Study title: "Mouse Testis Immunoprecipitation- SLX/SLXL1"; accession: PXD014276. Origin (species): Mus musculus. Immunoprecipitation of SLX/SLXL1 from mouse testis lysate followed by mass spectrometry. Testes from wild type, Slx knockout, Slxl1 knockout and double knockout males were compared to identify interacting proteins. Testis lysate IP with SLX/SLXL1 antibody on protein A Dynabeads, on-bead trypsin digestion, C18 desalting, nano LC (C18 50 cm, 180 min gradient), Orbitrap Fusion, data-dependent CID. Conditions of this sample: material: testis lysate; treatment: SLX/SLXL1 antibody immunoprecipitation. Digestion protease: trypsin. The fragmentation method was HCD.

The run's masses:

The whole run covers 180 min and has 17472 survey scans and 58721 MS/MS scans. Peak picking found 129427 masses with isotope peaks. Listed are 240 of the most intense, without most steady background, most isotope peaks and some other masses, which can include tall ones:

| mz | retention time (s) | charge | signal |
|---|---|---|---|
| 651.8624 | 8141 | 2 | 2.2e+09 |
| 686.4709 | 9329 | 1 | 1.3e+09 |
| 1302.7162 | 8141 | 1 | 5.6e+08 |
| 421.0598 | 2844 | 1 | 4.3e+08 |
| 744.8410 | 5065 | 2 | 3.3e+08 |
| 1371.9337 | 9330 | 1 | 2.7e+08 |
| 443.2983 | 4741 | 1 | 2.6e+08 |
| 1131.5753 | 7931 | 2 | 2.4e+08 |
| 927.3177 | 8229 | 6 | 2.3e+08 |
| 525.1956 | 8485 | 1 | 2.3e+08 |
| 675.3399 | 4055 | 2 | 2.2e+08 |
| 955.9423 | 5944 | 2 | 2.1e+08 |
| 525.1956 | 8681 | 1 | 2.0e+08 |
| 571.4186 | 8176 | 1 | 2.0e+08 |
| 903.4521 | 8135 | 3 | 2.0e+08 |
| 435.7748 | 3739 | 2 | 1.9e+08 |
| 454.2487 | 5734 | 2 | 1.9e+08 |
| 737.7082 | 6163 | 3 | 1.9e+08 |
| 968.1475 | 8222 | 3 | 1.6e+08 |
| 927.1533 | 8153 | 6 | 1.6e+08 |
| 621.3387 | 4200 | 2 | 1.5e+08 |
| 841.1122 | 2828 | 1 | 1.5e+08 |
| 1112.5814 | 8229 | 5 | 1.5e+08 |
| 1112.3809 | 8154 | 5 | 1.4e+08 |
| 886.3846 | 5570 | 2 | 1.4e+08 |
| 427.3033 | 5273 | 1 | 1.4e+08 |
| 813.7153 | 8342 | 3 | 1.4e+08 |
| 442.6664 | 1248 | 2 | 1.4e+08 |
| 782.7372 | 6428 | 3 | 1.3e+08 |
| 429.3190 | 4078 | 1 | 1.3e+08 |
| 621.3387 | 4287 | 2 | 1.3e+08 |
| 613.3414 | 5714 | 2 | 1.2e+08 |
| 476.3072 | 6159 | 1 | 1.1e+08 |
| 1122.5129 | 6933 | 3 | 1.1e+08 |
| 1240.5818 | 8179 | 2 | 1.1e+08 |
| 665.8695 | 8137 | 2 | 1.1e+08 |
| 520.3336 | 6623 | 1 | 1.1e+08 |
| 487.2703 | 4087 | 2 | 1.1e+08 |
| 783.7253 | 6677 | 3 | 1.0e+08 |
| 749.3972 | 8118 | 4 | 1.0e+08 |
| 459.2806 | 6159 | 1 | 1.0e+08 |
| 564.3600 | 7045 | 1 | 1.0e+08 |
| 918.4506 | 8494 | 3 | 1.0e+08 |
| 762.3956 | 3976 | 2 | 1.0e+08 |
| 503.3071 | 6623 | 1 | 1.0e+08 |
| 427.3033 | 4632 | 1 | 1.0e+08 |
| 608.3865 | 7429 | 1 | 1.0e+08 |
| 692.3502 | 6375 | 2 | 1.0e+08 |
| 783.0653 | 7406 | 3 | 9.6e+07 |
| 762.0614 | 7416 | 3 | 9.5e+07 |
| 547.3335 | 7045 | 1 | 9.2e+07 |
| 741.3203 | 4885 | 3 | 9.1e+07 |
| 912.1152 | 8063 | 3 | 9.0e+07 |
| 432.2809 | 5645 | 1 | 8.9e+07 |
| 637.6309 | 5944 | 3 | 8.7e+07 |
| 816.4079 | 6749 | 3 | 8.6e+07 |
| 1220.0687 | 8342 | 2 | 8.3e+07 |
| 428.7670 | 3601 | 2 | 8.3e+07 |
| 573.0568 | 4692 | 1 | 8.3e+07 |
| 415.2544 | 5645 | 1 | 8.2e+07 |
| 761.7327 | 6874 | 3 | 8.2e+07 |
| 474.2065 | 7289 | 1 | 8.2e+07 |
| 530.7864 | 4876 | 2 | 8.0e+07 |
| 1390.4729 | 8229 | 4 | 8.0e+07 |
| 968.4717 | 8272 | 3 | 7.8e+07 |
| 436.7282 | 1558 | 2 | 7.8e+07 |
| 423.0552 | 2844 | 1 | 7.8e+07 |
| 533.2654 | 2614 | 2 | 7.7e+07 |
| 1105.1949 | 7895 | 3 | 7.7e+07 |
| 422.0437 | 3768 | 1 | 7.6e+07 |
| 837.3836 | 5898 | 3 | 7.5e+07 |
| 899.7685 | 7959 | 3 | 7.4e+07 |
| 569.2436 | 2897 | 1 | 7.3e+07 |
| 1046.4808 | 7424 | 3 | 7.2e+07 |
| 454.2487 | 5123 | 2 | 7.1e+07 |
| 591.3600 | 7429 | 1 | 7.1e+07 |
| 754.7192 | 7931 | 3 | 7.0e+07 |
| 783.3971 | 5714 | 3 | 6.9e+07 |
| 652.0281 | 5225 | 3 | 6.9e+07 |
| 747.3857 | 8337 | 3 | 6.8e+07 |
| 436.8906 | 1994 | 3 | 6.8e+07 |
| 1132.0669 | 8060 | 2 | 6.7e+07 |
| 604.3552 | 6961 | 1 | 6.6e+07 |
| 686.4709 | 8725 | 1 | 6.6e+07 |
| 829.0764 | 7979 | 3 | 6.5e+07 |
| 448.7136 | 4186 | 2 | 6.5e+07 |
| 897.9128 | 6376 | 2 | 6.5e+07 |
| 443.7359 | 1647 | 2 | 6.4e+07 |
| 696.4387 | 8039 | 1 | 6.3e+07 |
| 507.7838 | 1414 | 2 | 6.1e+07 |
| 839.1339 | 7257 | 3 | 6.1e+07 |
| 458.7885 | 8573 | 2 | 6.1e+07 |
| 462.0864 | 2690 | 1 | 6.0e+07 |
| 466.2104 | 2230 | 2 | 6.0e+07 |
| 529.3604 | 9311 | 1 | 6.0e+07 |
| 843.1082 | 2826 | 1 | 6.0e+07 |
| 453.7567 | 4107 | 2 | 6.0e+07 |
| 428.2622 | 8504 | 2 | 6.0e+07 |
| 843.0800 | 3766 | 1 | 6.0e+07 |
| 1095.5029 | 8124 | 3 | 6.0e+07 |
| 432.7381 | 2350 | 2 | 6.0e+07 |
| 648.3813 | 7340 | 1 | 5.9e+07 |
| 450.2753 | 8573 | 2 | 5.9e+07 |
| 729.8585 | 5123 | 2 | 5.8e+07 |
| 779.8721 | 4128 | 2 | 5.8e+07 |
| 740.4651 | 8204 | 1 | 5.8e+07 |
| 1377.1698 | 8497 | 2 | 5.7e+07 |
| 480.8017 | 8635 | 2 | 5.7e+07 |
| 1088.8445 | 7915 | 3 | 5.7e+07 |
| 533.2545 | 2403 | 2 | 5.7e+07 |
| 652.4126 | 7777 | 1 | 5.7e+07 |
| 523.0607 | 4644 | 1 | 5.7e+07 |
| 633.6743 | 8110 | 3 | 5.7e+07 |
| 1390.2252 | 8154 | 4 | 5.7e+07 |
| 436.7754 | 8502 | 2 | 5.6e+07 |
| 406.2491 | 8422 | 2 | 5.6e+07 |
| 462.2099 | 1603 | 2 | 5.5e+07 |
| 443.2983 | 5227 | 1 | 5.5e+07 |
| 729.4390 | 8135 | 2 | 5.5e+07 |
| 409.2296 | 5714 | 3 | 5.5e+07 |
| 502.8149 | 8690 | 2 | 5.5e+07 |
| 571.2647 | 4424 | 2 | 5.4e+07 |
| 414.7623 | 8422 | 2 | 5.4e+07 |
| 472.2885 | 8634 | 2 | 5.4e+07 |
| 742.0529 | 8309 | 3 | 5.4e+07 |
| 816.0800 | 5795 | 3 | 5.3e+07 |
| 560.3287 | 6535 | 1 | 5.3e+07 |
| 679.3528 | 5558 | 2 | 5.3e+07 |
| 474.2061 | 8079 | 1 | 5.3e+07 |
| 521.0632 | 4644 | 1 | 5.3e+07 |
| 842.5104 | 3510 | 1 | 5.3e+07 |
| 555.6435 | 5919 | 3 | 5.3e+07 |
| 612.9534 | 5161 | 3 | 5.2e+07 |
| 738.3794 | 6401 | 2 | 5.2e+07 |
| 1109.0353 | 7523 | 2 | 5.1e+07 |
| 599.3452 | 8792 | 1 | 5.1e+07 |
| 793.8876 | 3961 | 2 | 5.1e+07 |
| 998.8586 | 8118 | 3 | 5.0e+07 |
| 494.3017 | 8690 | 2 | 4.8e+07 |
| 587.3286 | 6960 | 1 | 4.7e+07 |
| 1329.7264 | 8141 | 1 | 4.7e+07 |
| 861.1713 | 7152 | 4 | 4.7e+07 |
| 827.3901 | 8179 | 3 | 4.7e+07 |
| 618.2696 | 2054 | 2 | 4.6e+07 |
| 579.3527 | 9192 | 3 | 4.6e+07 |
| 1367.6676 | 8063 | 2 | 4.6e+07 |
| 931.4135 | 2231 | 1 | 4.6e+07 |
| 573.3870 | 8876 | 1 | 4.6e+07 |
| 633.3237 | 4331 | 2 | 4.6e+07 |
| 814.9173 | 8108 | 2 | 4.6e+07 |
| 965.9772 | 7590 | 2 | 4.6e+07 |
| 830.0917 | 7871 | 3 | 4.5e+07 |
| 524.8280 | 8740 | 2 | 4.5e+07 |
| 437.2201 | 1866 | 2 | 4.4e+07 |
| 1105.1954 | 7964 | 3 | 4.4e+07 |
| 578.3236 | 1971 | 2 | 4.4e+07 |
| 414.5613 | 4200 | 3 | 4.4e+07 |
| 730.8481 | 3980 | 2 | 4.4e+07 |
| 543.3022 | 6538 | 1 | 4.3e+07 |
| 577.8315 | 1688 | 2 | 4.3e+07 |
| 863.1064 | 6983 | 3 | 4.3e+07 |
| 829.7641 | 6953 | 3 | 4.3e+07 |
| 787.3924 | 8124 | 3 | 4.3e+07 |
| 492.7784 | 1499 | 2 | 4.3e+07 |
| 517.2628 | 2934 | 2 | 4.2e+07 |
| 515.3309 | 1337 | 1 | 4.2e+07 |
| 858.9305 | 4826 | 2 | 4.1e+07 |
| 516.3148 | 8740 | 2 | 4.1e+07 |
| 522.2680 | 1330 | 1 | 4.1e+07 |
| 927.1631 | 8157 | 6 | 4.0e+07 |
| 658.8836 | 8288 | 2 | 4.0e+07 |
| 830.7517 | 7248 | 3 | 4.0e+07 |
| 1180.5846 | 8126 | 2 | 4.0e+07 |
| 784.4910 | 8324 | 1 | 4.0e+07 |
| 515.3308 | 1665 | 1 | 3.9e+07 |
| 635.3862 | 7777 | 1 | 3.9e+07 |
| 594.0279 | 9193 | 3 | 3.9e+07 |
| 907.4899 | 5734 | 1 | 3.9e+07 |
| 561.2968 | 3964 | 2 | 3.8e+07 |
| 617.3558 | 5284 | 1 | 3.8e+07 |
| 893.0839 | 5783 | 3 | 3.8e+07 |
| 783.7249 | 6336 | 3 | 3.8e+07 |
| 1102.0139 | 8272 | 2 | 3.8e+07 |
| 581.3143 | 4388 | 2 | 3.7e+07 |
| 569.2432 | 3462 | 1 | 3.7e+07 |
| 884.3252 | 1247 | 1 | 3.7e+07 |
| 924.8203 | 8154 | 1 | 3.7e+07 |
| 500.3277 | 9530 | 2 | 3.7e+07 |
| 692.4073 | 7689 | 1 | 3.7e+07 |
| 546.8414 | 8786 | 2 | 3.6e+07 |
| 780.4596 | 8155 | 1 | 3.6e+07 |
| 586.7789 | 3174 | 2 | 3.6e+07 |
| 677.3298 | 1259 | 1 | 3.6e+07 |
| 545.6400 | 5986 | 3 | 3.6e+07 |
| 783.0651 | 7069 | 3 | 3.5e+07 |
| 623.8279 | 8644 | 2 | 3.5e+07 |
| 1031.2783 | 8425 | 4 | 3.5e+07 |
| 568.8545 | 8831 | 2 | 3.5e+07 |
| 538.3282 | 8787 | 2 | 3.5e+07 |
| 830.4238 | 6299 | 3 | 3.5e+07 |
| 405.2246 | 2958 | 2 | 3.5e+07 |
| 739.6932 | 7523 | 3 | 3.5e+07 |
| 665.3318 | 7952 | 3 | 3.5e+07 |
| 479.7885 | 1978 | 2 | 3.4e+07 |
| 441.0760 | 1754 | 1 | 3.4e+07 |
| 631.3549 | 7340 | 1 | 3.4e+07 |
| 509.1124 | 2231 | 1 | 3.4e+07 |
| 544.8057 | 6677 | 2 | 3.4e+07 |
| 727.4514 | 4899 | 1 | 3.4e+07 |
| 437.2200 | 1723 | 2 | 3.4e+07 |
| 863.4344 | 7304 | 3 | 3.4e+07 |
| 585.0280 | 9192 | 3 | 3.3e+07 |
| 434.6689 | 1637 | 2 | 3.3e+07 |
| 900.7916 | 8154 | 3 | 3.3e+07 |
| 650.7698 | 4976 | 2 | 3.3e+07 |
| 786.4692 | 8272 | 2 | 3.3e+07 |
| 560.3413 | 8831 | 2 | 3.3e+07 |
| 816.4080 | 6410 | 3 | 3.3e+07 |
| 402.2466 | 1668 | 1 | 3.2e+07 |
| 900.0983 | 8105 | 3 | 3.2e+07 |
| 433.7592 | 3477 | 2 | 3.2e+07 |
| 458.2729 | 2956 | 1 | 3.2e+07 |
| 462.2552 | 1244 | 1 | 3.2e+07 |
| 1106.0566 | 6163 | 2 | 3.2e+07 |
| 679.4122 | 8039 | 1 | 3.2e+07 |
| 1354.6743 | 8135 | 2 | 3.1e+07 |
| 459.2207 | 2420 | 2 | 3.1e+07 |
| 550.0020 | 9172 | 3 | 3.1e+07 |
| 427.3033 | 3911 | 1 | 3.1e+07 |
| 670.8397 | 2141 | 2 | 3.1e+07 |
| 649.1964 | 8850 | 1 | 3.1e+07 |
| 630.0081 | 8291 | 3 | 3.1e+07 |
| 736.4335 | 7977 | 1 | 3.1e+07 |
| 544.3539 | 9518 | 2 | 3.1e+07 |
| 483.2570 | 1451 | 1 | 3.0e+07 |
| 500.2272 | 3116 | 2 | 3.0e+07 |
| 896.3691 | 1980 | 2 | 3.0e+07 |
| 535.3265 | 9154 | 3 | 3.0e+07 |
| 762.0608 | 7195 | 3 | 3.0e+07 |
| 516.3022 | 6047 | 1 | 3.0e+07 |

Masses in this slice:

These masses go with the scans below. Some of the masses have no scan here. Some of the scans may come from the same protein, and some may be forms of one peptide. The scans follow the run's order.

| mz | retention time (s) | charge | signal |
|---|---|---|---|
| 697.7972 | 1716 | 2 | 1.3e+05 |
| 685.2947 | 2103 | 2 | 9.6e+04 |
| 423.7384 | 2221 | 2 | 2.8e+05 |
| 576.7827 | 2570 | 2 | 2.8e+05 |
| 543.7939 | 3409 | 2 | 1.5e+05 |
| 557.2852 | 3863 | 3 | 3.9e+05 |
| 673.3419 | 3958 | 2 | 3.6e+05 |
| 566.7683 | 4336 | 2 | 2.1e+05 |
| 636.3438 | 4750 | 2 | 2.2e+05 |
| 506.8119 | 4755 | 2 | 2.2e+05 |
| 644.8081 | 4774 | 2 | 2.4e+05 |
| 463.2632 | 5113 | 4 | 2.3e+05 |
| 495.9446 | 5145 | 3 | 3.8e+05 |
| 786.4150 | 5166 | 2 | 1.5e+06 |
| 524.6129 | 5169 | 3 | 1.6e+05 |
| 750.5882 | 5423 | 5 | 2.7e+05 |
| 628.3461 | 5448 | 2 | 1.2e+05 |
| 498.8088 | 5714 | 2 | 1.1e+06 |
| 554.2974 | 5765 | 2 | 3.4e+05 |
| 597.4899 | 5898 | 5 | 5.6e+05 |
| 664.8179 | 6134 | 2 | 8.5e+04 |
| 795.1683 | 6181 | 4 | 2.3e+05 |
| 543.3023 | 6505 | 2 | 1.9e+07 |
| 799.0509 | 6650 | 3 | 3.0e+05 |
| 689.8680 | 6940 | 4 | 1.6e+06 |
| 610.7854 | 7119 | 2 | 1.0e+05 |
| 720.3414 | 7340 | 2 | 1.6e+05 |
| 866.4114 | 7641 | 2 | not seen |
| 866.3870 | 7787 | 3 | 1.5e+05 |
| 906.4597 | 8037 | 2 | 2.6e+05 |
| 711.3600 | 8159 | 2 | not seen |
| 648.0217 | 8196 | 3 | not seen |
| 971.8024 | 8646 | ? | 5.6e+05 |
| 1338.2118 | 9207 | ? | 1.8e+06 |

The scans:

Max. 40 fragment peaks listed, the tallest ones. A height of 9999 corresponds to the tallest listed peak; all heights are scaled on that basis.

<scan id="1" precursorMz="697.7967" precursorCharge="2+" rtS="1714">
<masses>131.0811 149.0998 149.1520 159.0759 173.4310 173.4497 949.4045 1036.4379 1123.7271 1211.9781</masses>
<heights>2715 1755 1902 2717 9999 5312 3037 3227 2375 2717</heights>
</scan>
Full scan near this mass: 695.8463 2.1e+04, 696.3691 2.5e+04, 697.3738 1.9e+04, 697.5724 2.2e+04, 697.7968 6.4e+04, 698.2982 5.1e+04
Sequence: SAEASGADC[+57.0215]GDVQK
Chance of being right: 0.60
Next best: none of these, 0.40
From: RNA-binding protein 44 (Rbm44, Q3V089), if the peptide is right
Assignments: 131.0811 a2; 159.0759 b2; 949.4045 y9; 1036.4379 y10

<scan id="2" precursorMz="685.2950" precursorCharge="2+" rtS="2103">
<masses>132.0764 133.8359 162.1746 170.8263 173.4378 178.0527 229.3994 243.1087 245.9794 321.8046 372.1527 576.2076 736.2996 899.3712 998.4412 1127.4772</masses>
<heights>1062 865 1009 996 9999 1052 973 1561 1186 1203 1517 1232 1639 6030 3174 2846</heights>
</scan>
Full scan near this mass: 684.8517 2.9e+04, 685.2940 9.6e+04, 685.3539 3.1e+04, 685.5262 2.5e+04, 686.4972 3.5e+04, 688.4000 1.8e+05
Sequence: NQEVYQSEGC[+57.0215]R
Chance of being right: 0.90
From: Zinc finger protein 318 (Znf318, Q99PP2)
Assignments: 243.1087 b2; 372.1527 b3; 736.2996 y6; 899.3712 y7; 998.4412 y8; 1127.4772 y9

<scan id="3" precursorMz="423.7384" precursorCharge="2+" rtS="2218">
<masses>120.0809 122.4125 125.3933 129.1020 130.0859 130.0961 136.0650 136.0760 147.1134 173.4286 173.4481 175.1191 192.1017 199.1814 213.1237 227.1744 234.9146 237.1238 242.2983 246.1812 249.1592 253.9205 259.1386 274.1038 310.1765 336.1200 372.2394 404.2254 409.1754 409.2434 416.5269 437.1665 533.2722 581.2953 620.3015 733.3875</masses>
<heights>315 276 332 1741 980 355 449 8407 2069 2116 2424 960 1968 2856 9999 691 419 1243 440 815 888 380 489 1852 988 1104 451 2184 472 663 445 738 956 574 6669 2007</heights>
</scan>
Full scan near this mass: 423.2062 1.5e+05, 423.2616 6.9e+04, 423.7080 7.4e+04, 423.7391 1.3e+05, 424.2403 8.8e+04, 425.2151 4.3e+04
Sequence: LLSEGATR
Chance of being right: 0.99
From: a variant or close relative of Ribose-phosphate pyrophosphokinase 1 (Prps1, Q9D7G0)
Assignments: 175.1191 y1; 199.1814 a2; 227.1744 b2; 259.1386 y2-NH3; 274.1038 internal SEG; 404.2254 y4; 533.2722 y5; 620.3015 y6; 733.3875 y7

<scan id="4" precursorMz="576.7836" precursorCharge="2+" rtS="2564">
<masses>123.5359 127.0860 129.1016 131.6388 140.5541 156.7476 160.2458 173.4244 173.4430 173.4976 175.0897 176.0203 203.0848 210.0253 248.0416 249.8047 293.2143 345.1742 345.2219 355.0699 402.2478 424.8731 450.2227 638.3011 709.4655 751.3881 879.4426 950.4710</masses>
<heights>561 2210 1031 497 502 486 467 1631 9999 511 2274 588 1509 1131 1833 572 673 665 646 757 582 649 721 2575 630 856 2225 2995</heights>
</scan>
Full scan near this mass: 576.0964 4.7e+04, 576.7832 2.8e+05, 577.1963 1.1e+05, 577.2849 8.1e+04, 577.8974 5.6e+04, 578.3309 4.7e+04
Sequence: AMAGALSTSESK
Chance of being right: 0.90
From: WD repeat-containing protein WRAP73 (Wrap73, Q9JM98)
Assignments: 129.1016 y1-H2O; 175.0897 a2; 203.0848 b2; 345.1742 y3-H2O; 450.2227 y4; 638.3011 y6; 751.3881 y7; 879.4426 y9; 950.4710 y10

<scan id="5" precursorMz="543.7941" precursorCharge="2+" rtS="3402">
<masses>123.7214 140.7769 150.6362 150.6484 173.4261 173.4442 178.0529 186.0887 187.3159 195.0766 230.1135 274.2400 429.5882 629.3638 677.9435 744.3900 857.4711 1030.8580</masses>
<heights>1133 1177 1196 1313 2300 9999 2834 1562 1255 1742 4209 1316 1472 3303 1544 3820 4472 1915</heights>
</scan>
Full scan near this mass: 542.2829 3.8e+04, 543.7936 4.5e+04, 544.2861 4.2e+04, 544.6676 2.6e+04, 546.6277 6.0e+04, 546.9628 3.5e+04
Sequence: TQIDSPLNAK
Chance of being right: 0.90
From: Vascular cell adhesion protein 1 (Vcam1, P29533)
Assignments: 230.1135 b2; 629.3638 y6; 744.3900 y7; 857.4711 y8

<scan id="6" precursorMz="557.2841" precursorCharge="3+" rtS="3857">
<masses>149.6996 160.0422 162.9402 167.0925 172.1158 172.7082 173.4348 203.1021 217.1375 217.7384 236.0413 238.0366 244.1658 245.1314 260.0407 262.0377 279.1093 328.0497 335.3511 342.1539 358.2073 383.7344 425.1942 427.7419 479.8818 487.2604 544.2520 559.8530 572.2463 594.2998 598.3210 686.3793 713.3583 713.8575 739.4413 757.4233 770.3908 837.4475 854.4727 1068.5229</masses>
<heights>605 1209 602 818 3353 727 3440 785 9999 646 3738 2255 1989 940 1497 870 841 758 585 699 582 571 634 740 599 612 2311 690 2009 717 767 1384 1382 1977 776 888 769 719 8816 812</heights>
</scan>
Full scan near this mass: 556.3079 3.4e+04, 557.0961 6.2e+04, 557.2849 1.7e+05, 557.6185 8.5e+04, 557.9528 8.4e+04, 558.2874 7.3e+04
Sequence: MITEFGHPATINNPK
Chance of being right: 0.99
From: WD repeat-containing protein WRAP73 (Wrap73, Q9JM98)
Assignments: 217.1375 a2; 244.1658 y2; 245.1314 b2; 342.1539 internal FGH; 358.2073 y3; 427.7419 y8++; 487.2604 y9-H2O++; 598.3210 y11++; 686.3793 y6; 713.3583 y13++; 713.8575 y13++ iso1; 757.4233 y7; 837.4475 y8-NH3; 854.4727 y8

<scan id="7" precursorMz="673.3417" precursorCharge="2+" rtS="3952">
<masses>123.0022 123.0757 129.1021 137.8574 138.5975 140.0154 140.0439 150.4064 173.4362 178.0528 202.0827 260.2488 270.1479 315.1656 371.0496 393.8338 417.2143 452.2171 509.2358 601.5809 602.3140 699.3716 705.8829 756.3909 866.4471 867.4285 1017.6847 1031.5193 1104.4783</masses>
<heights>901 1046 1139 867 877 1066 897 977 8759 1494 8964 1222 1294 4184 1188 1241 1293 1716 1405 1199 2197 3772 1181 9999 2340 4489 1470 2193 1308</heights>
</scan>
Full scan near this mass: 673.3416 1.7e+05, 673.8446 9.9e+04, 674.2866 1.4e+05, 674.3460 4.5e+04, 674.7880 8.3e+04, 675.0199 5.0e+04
Sequence: SNLFQGPPQETK
Chance of being right: 0.90
From: Ciliary microtubule inner protein 4 (Cimip4, Q9D9J2)
Assignments: 129.1021 y1-H2O; 202.0827 b2; 315.1656 b3; 452.2171 internal PPQE; 602.3140 y5; 699.3716 y6; 756.3909 y7; 866.4471 y8-H2O; 867.4285 y8-NH3; 1031.5193 y9

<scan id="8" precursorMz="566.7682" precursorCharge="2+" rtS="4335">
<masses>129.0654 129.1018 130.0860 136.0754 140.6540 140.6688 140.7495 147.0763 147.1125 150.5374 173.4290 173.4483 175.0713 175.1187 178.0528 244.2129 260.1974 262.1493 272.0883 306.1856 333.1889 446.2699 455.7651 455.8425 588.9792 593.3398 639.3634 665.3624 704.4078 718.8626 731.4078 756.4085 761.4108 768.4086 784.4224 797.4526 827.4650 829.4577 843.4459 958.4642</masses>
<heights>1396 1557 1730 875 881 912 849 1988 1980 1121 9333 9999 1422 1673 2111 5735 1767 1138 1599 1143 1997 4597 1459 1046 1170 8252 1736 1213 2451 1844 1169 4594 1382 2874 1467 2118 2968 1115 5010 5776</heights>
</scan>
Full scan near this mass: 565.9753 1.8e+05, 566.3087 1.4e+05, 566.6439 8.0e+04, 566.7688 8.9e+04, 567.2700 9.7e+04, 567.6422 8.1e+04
Sequence: SSDSYFLASR
Chance of being right: 0.99
From: WD repeat-containing protein WRAP73 (Wrap73, Q9JM98)
Assignments: 136.0754 Y immonium; 147.0763 a2; 175.0713 b2; 175.1187 y1; 262.1493 y2; 272.0883 b3-H2O; 333.1889 y3; 446.2699 y4; 593.3398 y5; 756.4085 y6; 843.4459 y7; 958.4642 y8

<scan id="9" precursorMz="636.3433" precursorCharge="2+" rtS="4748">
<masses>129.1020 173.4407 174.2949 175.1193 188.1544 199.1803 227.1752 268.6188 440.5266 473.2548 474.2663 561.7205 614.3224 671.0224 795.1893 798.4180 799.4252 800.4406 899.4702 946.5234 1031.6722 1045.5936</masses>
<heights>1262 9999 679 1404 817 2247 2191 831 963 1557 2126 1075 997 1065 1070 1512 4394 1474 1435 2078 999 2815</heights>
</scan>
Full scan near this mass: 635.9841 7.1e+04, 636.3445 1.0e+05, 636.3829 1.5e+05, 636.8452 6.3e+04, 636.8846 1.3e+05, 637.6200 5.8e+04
Sequence: NGPGM[+15.9949]LVLTPTR
Chance of being right: 0.90
From: RNA helicase (Ddx43, D3Z6P9)
Assignments: 175.1193 y1; 474.2663 y4; 798.4180 b8; 899.4702 b9

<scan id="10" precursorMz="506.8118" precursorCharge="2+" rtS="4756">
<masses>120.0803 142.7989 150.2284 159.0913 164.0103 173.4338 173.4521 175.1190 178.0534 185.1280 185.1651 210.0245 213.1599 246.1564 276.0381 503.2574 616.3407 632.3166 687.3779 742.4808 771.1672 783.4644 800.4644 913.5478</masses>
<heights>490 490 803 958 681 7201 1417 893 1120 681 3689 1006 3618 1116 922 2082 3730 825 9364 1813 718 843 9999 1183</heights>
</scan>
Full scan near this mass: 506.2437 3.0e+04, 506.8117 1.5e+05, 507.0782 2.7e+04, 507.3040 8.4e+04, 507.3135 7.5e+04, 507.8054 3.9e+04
Sequence: VLLELAGAAR
Chance of being right: 0.99
From: Arrestin domain-containing protein 2 (Arrdc2, Q9D668)
Assignments: 175.1190 y1; 185.1280 internal LA; 185.1651 a2; 213.1599 b2; 246.1564 y2; 687.3779 y7; 800.4644 y8; 913.5478 y9

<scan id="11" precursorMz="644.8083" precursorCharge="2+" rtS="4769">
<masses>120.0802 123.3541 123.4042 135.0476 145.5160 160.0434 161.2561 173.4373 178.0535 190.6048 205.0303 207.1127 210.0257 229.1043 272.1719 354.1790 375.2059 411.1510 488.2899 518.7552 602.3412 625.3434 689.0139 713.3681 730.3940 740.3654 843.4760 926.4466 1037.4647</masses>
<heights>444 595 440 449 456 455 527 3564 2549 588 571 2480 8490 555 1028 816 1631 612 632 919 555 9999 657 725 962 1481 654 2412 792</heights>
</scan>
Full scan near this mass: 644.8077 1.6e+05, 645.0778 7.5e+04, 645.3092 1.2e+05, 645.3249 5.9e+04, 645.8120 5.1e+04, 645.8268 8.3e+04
Sequence: SFQWDPQQPR
Chance of being right: 0.90
From: WD repeat-containing protein WRAP73 (Wrap73, Q9JM98)
Assignments: 120.0802 F immonium; 207.1127 a2; 272.1719 y2; 354.1790 internal PQQ; 518.7552 y8-H2O++; 625.3434 y5; 740.3654 y6; 926.4466 y7; 1037.4647 y8-NH3
Another precursor seems to contribute: EDTTLQNLPMK (2+, m/z 645.32): 375.2059 y3; 488.2899 y4; 730.3940 y6; 843.4760 y7

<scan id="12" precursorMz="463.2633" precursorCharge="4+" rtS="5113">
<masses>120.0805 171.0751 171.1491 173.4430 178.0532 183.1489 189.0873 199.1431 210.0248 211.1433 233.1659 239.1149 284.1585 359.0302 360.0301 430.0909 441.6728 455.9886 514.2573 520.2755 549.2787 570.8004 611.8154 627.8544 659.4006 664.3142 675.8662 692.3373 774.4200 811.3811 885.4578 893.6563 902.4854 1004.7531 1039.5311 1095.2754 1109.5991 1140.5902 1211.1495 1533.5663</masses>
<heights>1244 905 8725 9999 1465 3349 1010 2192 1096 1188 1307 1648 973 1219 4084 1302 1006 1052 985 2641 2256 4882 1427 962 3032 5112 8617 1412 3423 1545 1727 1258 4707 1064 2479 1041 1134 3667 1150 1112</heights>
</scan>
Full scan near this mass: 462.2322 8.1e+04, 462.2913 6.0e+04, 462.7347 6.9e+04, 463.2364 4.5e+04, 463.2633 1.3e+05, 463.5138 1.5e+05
Sequence: VVSTLPITHQDWLRGK
Chance of being right: 0.90
Assignments: 171.0751 internal ST-H2O; 171.1491 a2; 183.1489 internal LP-CO; 189.0873 internal ST; 199.1431 b2; 211.1433 internal LP; 239.1149 internal TH; 520.2755 y8++; 570.8004 y9++; 659.4006 y5; 675.8662 y11++; 692.3373 internal PITHQD; 774.4200 y6; 885.4578 y7-NH3; 902.4854 y7; 1039.5311 y8; 1140.5902 y9

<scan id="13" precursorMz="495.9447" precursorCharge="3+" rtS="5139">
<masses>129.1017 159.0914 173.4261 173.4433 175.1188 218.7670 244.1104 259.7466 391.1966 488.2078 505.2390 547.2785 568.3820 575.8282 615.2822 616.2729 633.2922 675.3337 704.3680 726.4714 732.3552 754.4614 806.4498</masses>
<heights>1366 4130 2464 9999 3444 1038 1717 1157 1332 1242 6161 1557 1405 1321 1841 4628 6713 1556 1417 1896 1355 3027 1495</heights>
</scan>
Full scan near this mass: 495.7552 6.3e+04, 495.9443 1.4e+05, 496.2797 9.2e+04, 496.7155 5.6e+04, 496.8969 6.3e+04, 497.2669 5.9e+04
Sequence: KLGLVGWVQNTDR
Chance of being right: 0.99
From: Acylphosphatase-1 (Acyp1, P56376)
Assignments: 159.0914 W immonium; 175.1188 y1; 244.1104 internal GW; 391.1966 y3; 488.2078 y4-NH3; 505.2390 y4; 568.3820 b6; 615.2822 y5-H2O; 616.2729 y5-NH3; 633.2922 y5; 726.4714 a7; 732.3552 y6; 754.4614 b7

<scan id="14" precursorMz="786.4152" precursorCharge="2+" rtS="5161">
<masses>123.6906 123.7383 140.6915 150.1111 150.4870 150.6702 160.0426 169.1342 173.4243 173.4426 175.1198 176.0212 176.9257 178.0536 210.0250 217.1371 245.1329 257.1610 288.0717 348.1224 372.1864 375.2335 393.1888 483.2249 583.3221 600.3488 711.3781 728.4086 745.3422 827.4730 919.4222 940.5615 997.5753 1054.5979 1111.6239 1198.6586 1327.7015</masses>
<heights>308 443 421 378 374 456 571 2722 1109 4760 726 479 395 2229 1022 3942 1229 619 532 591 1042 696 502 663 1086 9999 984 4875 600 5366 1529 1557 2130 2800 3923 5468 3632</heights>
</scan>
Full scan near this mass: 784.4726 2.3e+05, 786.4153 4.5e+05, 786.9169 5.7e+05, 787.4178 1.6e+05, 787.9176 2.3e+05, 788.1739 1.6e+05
Sequence: LMESGGGLVQPGASLR
Chance of being right: 0.99
From: Immunoglobulin heavy variable 7-4 (Ighv7-4, A0A0A6YXL5)
Assignments: 175.1198 y1; 217.1371 a2; 245.1329 b2; 348.1224 internal MES; 375.2335 y3; 583.3221 y6-NH3; 600.3488 y6; 711.3781 y7-NH3; 728.4086 y7; 827.4730 y8; 940.5615 y9; 997.5753 y10; 1054.5979 y11; 1111.6239 y12; 1198.6586 y13; 1327.7015 y14

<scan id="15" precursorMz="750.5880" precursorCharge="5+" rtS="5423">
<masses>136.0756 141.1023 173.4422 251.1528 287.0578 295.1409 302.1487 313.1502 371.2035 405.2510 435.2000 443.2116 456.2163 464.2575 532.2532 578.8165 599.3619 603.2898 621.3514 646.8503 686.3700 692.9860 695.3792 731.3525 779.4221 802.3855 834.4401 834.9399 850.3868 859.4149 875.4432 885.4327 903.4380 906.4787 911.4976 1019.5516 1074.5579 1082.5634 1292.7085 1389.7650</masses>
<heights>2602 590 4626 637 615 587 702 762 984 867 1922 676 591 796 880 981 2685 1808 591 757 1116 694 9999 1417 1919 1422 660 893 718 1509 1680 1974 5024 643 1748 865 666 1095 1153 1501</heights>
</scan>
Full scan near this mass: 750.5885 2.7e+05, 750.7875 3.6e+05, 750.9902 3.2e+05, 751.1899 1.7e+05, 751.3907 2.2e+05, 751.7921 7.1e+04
Sequence: RYDPAQATPPPPPLPSQYSQPAPPLSSSSLHIHSK
Chance of being right: 0.90
From: Tight junction protein 1 (Tjp1, P39447)
Assignments: 136.0756 Y immonium; 251.1528 internal LH; 295.1409 internal PSQ-H2O; 302.1487 b5++; 313.1502 internal PSQ; 371.2035 y3; 405.2510 internal PPPL; 435.2000 b3; 443.2116 b8-H2O++; 532.2532 b4; 603.2898 b5; 621.3514 y5; 646.8503 y12++; 686.3700 y13-H2O++; 695.3792 y13++; 731.3525 b6; 779.4221 y15++; 802.3855 b7; 834.4401 b16-H2O++; 834.9399 y16-NH3++; 875.4432 a8; 885.4327 b8-H2O; 903.4380 b8; 1082.5634 y10; 1292.7085 y12; 1389.7650 y13

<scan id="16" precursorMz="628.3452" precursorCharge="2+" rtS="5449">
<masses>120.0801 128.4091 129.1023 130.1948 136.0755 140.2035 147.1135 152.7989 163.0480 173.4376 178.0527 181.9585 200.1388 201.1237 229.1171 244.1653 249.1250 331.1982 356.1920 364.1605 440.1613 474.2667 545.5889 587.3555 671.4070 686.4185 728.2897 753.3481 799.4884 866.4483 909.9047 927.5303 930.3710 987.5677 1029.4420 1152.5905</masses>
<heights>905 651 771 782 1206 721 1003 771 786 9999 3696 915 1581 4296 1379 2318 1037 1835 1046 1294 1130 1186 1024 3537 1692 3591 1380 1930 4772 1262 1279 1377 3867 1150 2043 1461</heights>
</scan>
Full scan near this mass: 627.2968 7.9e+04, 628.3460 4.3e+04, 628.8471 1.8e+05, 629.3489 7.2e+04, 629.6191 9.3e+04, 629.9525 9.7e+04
Sequence: NGPGMLVLTPTR
Chance of being right: 0.90
From: RNA helicase (Ddx43, D3Z6P9)
Assignments: 356.1920 y3-NH3; 440.1613 b5-NH3; 474.2667 y4; 587.3555 y5; 686.4185 y6; 799.4884 y7; 866.4483 b9-NH3; 987.5677 y9

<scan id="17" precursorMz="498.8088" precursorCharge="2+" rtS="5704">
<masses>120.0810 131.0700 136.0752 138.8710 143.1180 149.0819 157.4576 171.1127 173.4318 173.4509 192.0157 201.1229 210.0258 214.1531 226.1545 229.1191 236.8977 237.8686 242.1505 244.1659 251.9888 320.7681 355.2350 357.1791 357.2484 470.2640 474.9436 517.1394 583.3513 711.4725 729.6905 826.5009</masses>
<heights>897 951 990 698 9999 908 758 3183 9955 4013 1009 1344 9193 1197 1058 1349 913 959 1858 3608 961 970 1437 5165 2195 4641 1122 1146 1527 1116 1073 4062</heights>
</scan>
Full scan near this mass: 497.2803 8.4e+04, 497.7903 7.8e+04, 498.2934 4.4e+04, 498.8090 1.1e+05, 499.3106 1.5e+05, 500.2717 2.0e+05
Sequence: LQDLLLGPK
Chance of being right: 0.50
Next best: AVDLQILPK, 0.25; none of these, 0.25
From: Integrator complex subunit 1 (Ints1, Q6P4S8), if the peptide is right
Assignments for the first candidate: 214.1531 a2; 226.1545 y2-H2O; 242.1505 b2; 244.1659 y2; 357.1791 b3; 470.2640 b4; 583.3513 b5

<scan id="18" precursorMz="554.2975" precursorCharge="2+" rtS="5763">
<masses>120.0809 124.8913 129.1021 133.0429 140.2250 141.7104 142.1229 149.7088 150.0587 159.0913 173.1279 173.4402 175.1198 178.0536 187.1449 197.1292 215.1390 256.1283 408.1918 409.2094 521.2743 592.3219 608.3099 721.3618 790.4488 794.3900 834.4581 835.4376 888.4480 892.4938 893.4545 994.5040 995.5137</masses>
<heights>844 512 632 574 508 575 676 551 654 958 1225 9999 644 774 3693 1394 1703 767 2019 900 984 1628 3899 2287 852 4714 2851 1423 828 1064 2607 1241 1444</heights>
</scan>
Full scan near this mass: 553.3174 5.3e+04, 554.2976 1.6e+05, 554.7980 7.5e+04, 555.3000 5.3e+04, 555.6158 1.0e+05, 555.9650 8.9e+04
Sequence: ITVWSLC[+57.0215]TK
Chance of being right: 0.99
From: WD repeat-containing protein WRAP73 (Wrap73, Q9JM98)
Assignments: 129.1021 y1-H2O; 133.0429 C(cam) immonium; 159.0913 W immonium; 187.1449 a2; 197.1292 b2-H2O; 215.1390 b2; 408.1918 y3; 521.2743 y4; 608.3099 y5; 794.3900 y6; 893.4545 y7; 994.5040 y8; 995.5137 y8 iso1

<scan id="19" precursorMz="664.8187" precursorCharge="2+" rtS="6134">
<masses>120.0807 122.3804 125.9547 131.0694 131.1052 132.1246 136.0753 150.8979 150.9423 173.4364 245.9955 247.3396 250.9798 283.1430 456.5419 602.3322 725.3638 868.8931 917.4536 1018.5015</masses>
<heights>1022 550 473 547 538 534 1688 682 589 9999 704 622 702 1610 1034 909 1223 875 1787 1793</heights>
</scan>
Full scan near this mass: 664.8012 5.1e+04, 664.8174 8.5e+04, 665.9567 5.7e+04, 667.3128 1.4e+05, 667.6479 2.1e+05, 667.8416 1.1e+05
Sequence: YFTWEEVAQR
Chance of being right: 0.90
From: Acyl-CoA (8-3)-desaturase (Fads1, Q920L1)
Assignments: 120.0807 F immonium; 136.0753 Y immonium; 283.1430 a2; 602.3322 y5; 917.4536 y7; 1018.5015 y8

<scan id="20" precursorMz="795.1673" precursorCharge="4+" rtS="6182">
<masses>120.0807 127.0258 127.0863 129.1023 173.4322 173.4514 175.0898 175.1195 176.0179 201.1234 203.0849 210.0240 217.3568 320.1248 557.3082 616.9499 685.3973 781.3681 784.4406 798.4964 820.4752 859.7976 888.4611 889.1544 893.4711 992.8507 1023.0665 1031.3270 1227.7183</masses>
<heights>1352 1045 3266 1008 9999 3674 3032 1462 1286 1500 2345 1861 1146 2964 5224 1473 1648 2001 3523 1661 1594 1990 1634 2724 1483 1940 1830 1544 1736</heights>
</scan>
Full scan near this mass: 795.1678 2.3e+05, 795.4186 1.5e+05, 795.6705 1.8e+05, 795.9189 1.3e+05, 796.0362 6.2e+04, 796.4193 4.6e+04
Sequence: AMAGALSTSESKYEIASGPVSLQTLKPVADR
Chance of being right: 0.90
From: WD repeat-containing protein WRAP73 (Wrap73, Q9JM98)
Assignments: 175.0898 a2; 175.1195 y1; 203.0849 b2; 557.3082 y5; 685.3973 y6; 784.4406 y15++; 798.4964 y7; 888.4611 y25+++; 1227.7183 y11

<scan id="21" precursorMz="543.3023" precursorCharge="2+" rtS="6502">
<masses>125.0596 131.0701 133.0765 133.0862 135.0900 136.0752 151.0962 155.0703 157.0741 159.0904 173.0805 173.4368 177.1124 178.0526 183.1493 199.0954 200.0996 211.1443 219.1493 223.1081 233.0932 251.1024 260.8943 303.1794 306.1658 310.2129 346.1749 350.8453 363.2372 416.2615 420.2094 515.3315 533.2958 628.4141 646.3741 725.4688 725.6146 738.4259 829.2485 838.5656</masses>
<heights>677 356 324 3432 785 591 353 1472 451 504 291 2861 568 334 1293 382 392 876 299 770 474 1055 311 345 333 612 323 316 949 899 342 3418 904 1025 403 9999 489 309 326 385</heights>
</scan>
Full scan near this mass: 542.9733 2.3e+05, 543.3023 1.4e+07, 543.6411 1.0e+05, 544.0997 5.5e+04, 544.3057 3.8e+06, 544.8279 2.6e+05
Sequence: AQEELLVQR
Chance of being right: 0.90
From: Centrosomal protein of 295 kDa (Cep295, Q8BQ48)
Assignments: 200.0996 b2; 303.1794 y2; 515.3315 y4; 628.4141 y5

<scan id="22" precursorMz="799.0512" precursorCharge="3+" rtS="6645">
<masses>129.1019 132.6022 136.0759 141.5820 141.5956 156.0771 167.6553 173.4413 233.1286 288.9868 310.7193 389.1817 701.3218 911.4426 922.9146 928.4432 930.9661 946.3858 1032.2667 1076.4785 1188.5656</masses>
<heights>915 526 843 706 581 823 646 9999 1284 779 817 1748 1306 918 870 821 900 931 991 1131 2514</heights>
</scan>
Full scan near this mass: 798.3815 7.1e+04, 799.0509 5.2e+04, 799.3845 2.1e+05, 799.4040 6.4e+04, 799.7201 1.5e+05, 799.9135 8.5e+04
Sequence: no reliable match

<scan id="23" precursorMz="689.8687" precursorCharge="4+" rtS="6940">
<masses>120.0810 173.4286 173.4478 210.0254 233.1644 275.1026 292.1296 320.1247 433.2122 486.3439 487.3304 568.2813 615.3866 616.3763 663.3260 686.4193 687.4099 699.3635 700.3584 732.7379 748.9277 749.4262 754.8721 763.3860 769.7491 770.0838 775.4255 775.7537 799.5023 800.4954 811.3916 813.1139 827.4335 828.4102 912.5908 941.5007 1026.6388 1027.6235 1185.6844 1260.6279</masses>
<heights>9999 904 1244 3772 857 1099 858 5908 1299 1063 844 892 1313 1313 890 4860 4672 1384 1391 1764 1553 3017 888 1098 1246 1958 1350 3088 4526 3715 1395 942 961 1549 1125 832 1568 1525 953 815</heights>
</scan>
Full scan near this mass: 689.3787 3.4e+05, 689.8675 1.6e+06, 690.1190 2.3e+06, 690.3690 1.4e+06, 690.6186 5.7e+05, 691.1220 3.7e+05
Sequence: VISHYAGQDATDPFVAFHINKGLVR picked at isotope +1
Chance of being right: 0.35
Next best: none of these, 0.65
From: Acyl-CoA (8-3)-desaturase (Fads1, Q920L1), if the peptide is right
Assignments: 120.0810 F immonium; 292.1296 internal YAG; 686.4193 y6; 699.3635 internal PFVAFH; 749.4262 y13++; 799.5023 y7; 941.5007 y17-H2O++

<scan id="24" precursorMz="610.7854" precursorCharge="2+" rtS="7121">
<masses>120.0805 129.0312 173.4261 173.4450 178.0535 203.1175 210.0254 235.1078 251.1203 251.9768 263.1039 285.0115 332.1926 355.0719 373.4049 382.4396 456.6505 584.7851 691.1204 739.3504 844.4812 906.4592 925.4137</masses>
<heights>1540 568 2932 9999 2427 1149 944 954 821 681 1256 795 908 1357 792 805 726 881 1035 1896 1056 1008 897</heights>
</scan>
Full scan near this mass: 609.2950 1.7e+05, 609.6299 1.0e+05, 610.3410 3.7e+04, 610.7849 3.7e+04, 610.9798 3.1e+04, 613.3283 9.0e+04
Sequence: [-17.0265]-QAIGEMFEGQK
Chance of being right: 0.90
From: Ciliary microtubule inner protein 4 (Cimip4, Q9D9J2)
Assignments: 120.0805 F immonium; 332.1926 y3; 739.3504 y6; 925.4137 y8

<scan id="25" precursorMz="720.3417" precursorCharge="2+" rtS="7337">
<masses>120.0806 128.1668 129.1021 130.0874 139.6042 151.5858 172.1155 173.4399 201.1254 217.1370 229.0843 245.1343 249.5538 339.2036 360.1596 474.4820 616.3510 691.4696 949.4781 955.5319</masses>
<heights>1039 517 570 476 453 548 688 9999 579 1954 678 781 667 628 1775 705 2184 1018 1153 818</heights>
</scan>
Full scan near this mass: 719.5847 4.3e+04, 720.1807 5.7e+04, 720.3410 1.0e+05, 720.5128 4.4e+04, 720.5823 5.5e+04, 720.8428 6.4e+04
Sequence: MLDMGFEPQIMK
Chance of being right: 0.90
From: RNA helicase (Ddx43, D3Z6P9)
Assignments: 120.0806 F immonium; 129.1021 y1-H2O; 130.0874 y1-NH3; 217.1370 a2; 245.1343 b2; 339.2036 internal PQI; 360.1596 b3; 616.3510 y5; 949.4781 y8

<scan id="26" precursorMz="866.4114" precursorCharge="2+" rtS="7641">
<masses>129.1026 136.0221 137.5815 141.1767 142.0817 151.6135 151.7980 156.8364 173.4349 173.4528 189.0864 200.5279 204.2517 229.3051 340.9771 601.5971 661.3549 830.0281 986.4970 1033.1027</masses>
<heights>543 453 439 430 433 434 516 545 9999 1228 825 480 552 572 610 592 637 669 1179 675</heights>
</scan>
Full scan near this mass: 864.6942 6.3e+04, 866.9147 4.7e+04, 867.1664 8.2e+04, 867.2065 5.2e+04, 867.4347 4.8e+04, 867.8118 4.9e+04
Sequence: no reliable match

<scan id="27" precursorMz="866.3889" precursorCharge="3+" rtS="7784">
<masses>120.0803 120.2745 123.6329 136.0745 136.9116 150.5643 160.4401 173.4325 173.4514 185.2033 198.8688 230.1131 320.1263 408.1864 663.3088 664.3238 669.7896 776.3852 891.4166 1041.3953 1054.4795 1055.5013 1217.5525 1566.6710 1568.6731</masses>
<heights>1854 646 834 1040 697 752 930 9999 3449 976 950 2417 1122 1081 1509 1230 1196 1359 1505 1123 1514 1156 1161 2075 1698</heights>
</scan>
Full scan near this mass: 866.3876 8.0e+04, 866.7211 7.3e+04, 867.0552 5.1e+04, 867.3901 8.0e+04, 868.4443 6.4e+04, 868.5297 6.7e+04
Sequence: TQSPMQASSIFSDYYDLGYHMR
Chance of being right: 0.90
From: Ciliary microtubule inner protein 4 (Cimip4, Q9D9J2)
Assignments: 120.0803 F immonium; 136.0745 Y immonium; 230.1131 b2; 663.3088 y5; 776.3852 y6; 891.4166 y7; 1054.4795 y8; 1217.5525 y9; 1566.6710 y12

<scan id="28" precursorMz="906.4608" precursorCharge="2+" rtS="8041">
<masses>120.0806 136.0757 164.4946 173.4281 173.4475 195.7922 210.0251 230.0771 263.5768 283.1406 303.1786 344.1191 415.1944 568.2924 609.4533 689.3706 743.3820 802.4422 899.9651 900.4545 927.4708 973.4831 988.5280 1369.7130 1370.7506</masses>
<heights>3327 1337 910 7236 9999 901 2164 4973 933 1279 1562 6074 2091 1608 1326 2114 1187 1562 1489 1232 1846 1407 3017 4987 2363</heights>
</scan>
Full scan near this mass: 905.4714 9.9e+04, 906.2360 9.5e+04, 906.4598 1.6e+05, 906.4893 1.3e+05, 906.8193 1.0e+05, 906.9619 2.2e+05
Sequence: NDNVPNAVWIWDIQK
Chance of being right: 0.90
From: WD repeat-containing protein WRAP73 (Wrap73, Q9JM98)
Assignments: 230.0771 b2; 283.1406 internal PNA; 344.1191 b3; 415.1944 internal IWD; 689.3706 y5; 802.4422 y6; 988.5280 y7; 1369.7130 y11

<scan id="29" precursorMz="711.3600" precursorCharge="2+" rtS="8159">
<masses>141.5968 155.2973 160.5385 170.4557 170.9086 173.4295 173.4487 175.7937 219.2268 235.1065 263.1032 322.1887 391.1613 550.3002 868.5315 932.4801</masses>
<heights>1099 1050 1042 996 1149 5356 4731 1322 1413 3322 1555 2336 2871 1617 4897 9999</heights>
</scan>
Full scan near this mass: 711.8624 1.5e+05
Sequence: DFQVPAVDLDFR
Chance of being right: 0.90
From: Centrosomal protein of 295 kDa (Cep295, Q8BQ48)
Assignments: 235.1065 a2; 263.1032 b2; 322.1887 y2; 391.1613 b3; 550.3002 y4; 932.4801 y8

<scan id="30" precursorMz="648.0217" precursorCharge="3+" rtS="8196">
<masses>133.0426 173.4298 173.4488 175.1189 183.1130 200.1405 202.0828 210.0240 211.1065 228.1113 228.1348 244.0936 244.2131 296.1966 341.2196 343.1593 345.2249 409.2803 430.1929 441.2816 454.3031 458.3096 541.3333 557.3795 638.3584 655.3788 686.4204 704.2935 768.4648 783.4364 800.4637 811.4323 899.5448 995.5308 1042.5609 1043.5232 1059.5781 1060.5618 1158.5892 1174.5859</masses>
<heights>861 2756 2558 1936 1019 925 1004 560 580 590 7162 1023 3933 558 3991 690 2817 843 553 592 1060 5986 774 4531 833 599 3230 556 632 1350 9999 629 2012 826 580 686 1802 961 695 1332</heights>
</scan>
Sequence: LNIISNLDC[+57.0215]VNEVIGIR
Chance of being right: 0.99
From: Serine/threonine-protein phosphatase 2A 65 kDa regulatory subunit A alpha isoform (Ppp2r1a, Q76MZ3) (or a close relative)
Assignments: 133.0426 C(cam) immonium; 175.1189 y1; 200.1405 a2; 202.0828 internal SN; 211.1065 b2-NH3; 228.1348 b2; 244.0936 internal NE; 341.2196 b3; 343.1593 internal NLD; 345.2249 y3; 430.1929 internal SNLD; 441.2816 y4-NH3; 454.3031 b4; 458.3096 y4; 541.3333 b5; 557.3795 y5; 638.3584 b6-NH3; 655.3788 b6; 686.4204 y6; 768.4648 b7; 783.4364 y7-NH3; 800.4637 y7; 1043.5232 b9; 1174.5859 y10

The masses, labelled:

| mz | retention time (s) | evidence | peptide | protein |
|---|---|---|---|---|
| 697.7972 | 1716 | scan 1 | SAEASGADC[+57.0215]GDVQK (uncertain) | Rbm44, if the peptide is right |
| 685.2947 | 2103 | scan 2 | NQEVYQSEGC[+57.0215]R | Znf318 |
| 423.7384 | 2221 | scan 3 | LLSEGATR | a variant or close relative of Prps1 |
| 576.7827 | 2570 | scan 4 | AMAGALSTSESK | Wrap73 |
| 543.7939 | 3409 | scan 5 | TQIDSPLNAK | Vcam1 |
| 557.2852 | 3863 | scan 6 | MITEFGHPATINNPK | Wrap73 |
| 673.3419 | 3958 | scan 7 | SNLFQGPPQETK | Cimip4 |
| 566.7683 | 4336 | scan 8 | SSDSYFLASR | Wrap73 |
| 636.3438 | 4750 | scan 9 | NGPGM[+15.9949]LVLTPTR | Ddx43 |
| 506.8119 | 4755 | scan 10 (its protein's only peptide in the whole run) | VLLELAGAAR | Arrdc2 (rests on one peptide) |
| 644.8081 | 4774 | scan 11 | SFQWDPQQPR | Wrap73 |
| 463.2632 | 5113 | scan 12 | VVSTLPITHQDWLRGK | - |
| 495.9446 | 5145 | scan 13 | KLGLVGWVQNTDR | Acyp1 |
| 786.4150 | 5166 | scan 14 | LMESGGGLVQPGASLR | Ighv7-4 |
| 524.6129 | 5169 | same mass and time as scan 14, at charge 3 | LMESGGGLVQPGASLR | Ighv7-4 |
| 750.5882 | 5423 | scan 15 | RYDPAQATPPPPPLPSQYSQPAPPLSSSSLHIHSK | Tjp1 |
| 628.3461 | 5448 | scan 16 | NGPGMLVLTPTR | Ddx43 |
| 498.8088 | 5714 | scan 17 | LQDLLLGPK (uncertain) | Ints1, if the peptide is right |
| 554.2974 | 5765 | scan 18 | ITVWSLC[+57.0215]TK | Wrap73 |
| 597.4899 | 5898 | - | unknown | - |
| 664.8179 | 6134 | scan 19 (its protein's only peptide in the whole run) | YFTWEEVAQR | Fads1 (rests on one peptide) |
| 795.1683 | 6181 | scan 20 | AMAGALSTSESKYEIASGPVSLQTLKPVADR | Wrap73 |
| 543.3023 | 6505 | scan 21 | AQEELLVQR | Cep295 |
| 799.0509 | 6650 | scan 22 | unknown | - |
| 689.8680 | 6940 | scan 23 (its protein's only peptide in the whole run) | VISHYAGQDATDPFVAFHINKGLVR picked at isotope +1 (only a guess) | Fads1, if the peptide is right (rests on one peptide) |
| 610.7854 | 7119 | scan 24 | [-17.0265]-QAIGEMFEGQK | Cimip4 |
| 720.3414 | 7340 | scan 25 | MLDMGFEPQIMK | Ddx43 |
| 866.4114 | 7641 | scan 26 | unknown | - |
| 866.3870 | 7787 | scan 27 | TQSPMQASSIFSDYYDLGYHMR | Cimip4 |
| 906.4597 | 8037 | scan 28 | NDNVPNAVWIWDIQK | Wrap73 |
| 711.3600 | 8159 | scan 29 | DFQVPAVDLDFR | Cep295 |
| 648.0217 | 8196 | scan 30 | LNIISNLDC[+57.0215]VNEVIGIR | Ppp2r1a (or a close relative) |
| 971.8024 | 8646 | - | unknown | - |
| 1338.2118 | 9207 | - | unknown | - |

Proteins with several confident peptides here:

- Scans 4, 6, 8, 11, 18, 20 and 28: 7 peptides of WD repeat-containing protein WRAP73 (Wrap73, Q9JM98). These scans cover residues 116-124, 257-271, 296-326, 339-363 and 378-387 of its 462 residues.
- Scans 7, 24 and 27: 3 peptides of Ciliary microtubule inner protein 4 (Cimip4, Q9D9J2). These scans cover residues 154-164 and 173-206 of its 266 residues.
- Scans 9, 16 and 25: 2 peptides of RNA helicase (Ddx43, D3Z6P9). These scans cover residues 313-324 and 399-410 of its 646 residues.
- Scans 21 and 29: 2 peptides of Centrosomal protein of 295 kDa (Cep295, Q8BQ48). These scans cover residues 1662-1670 and 1993-2004 of its 2412 residues.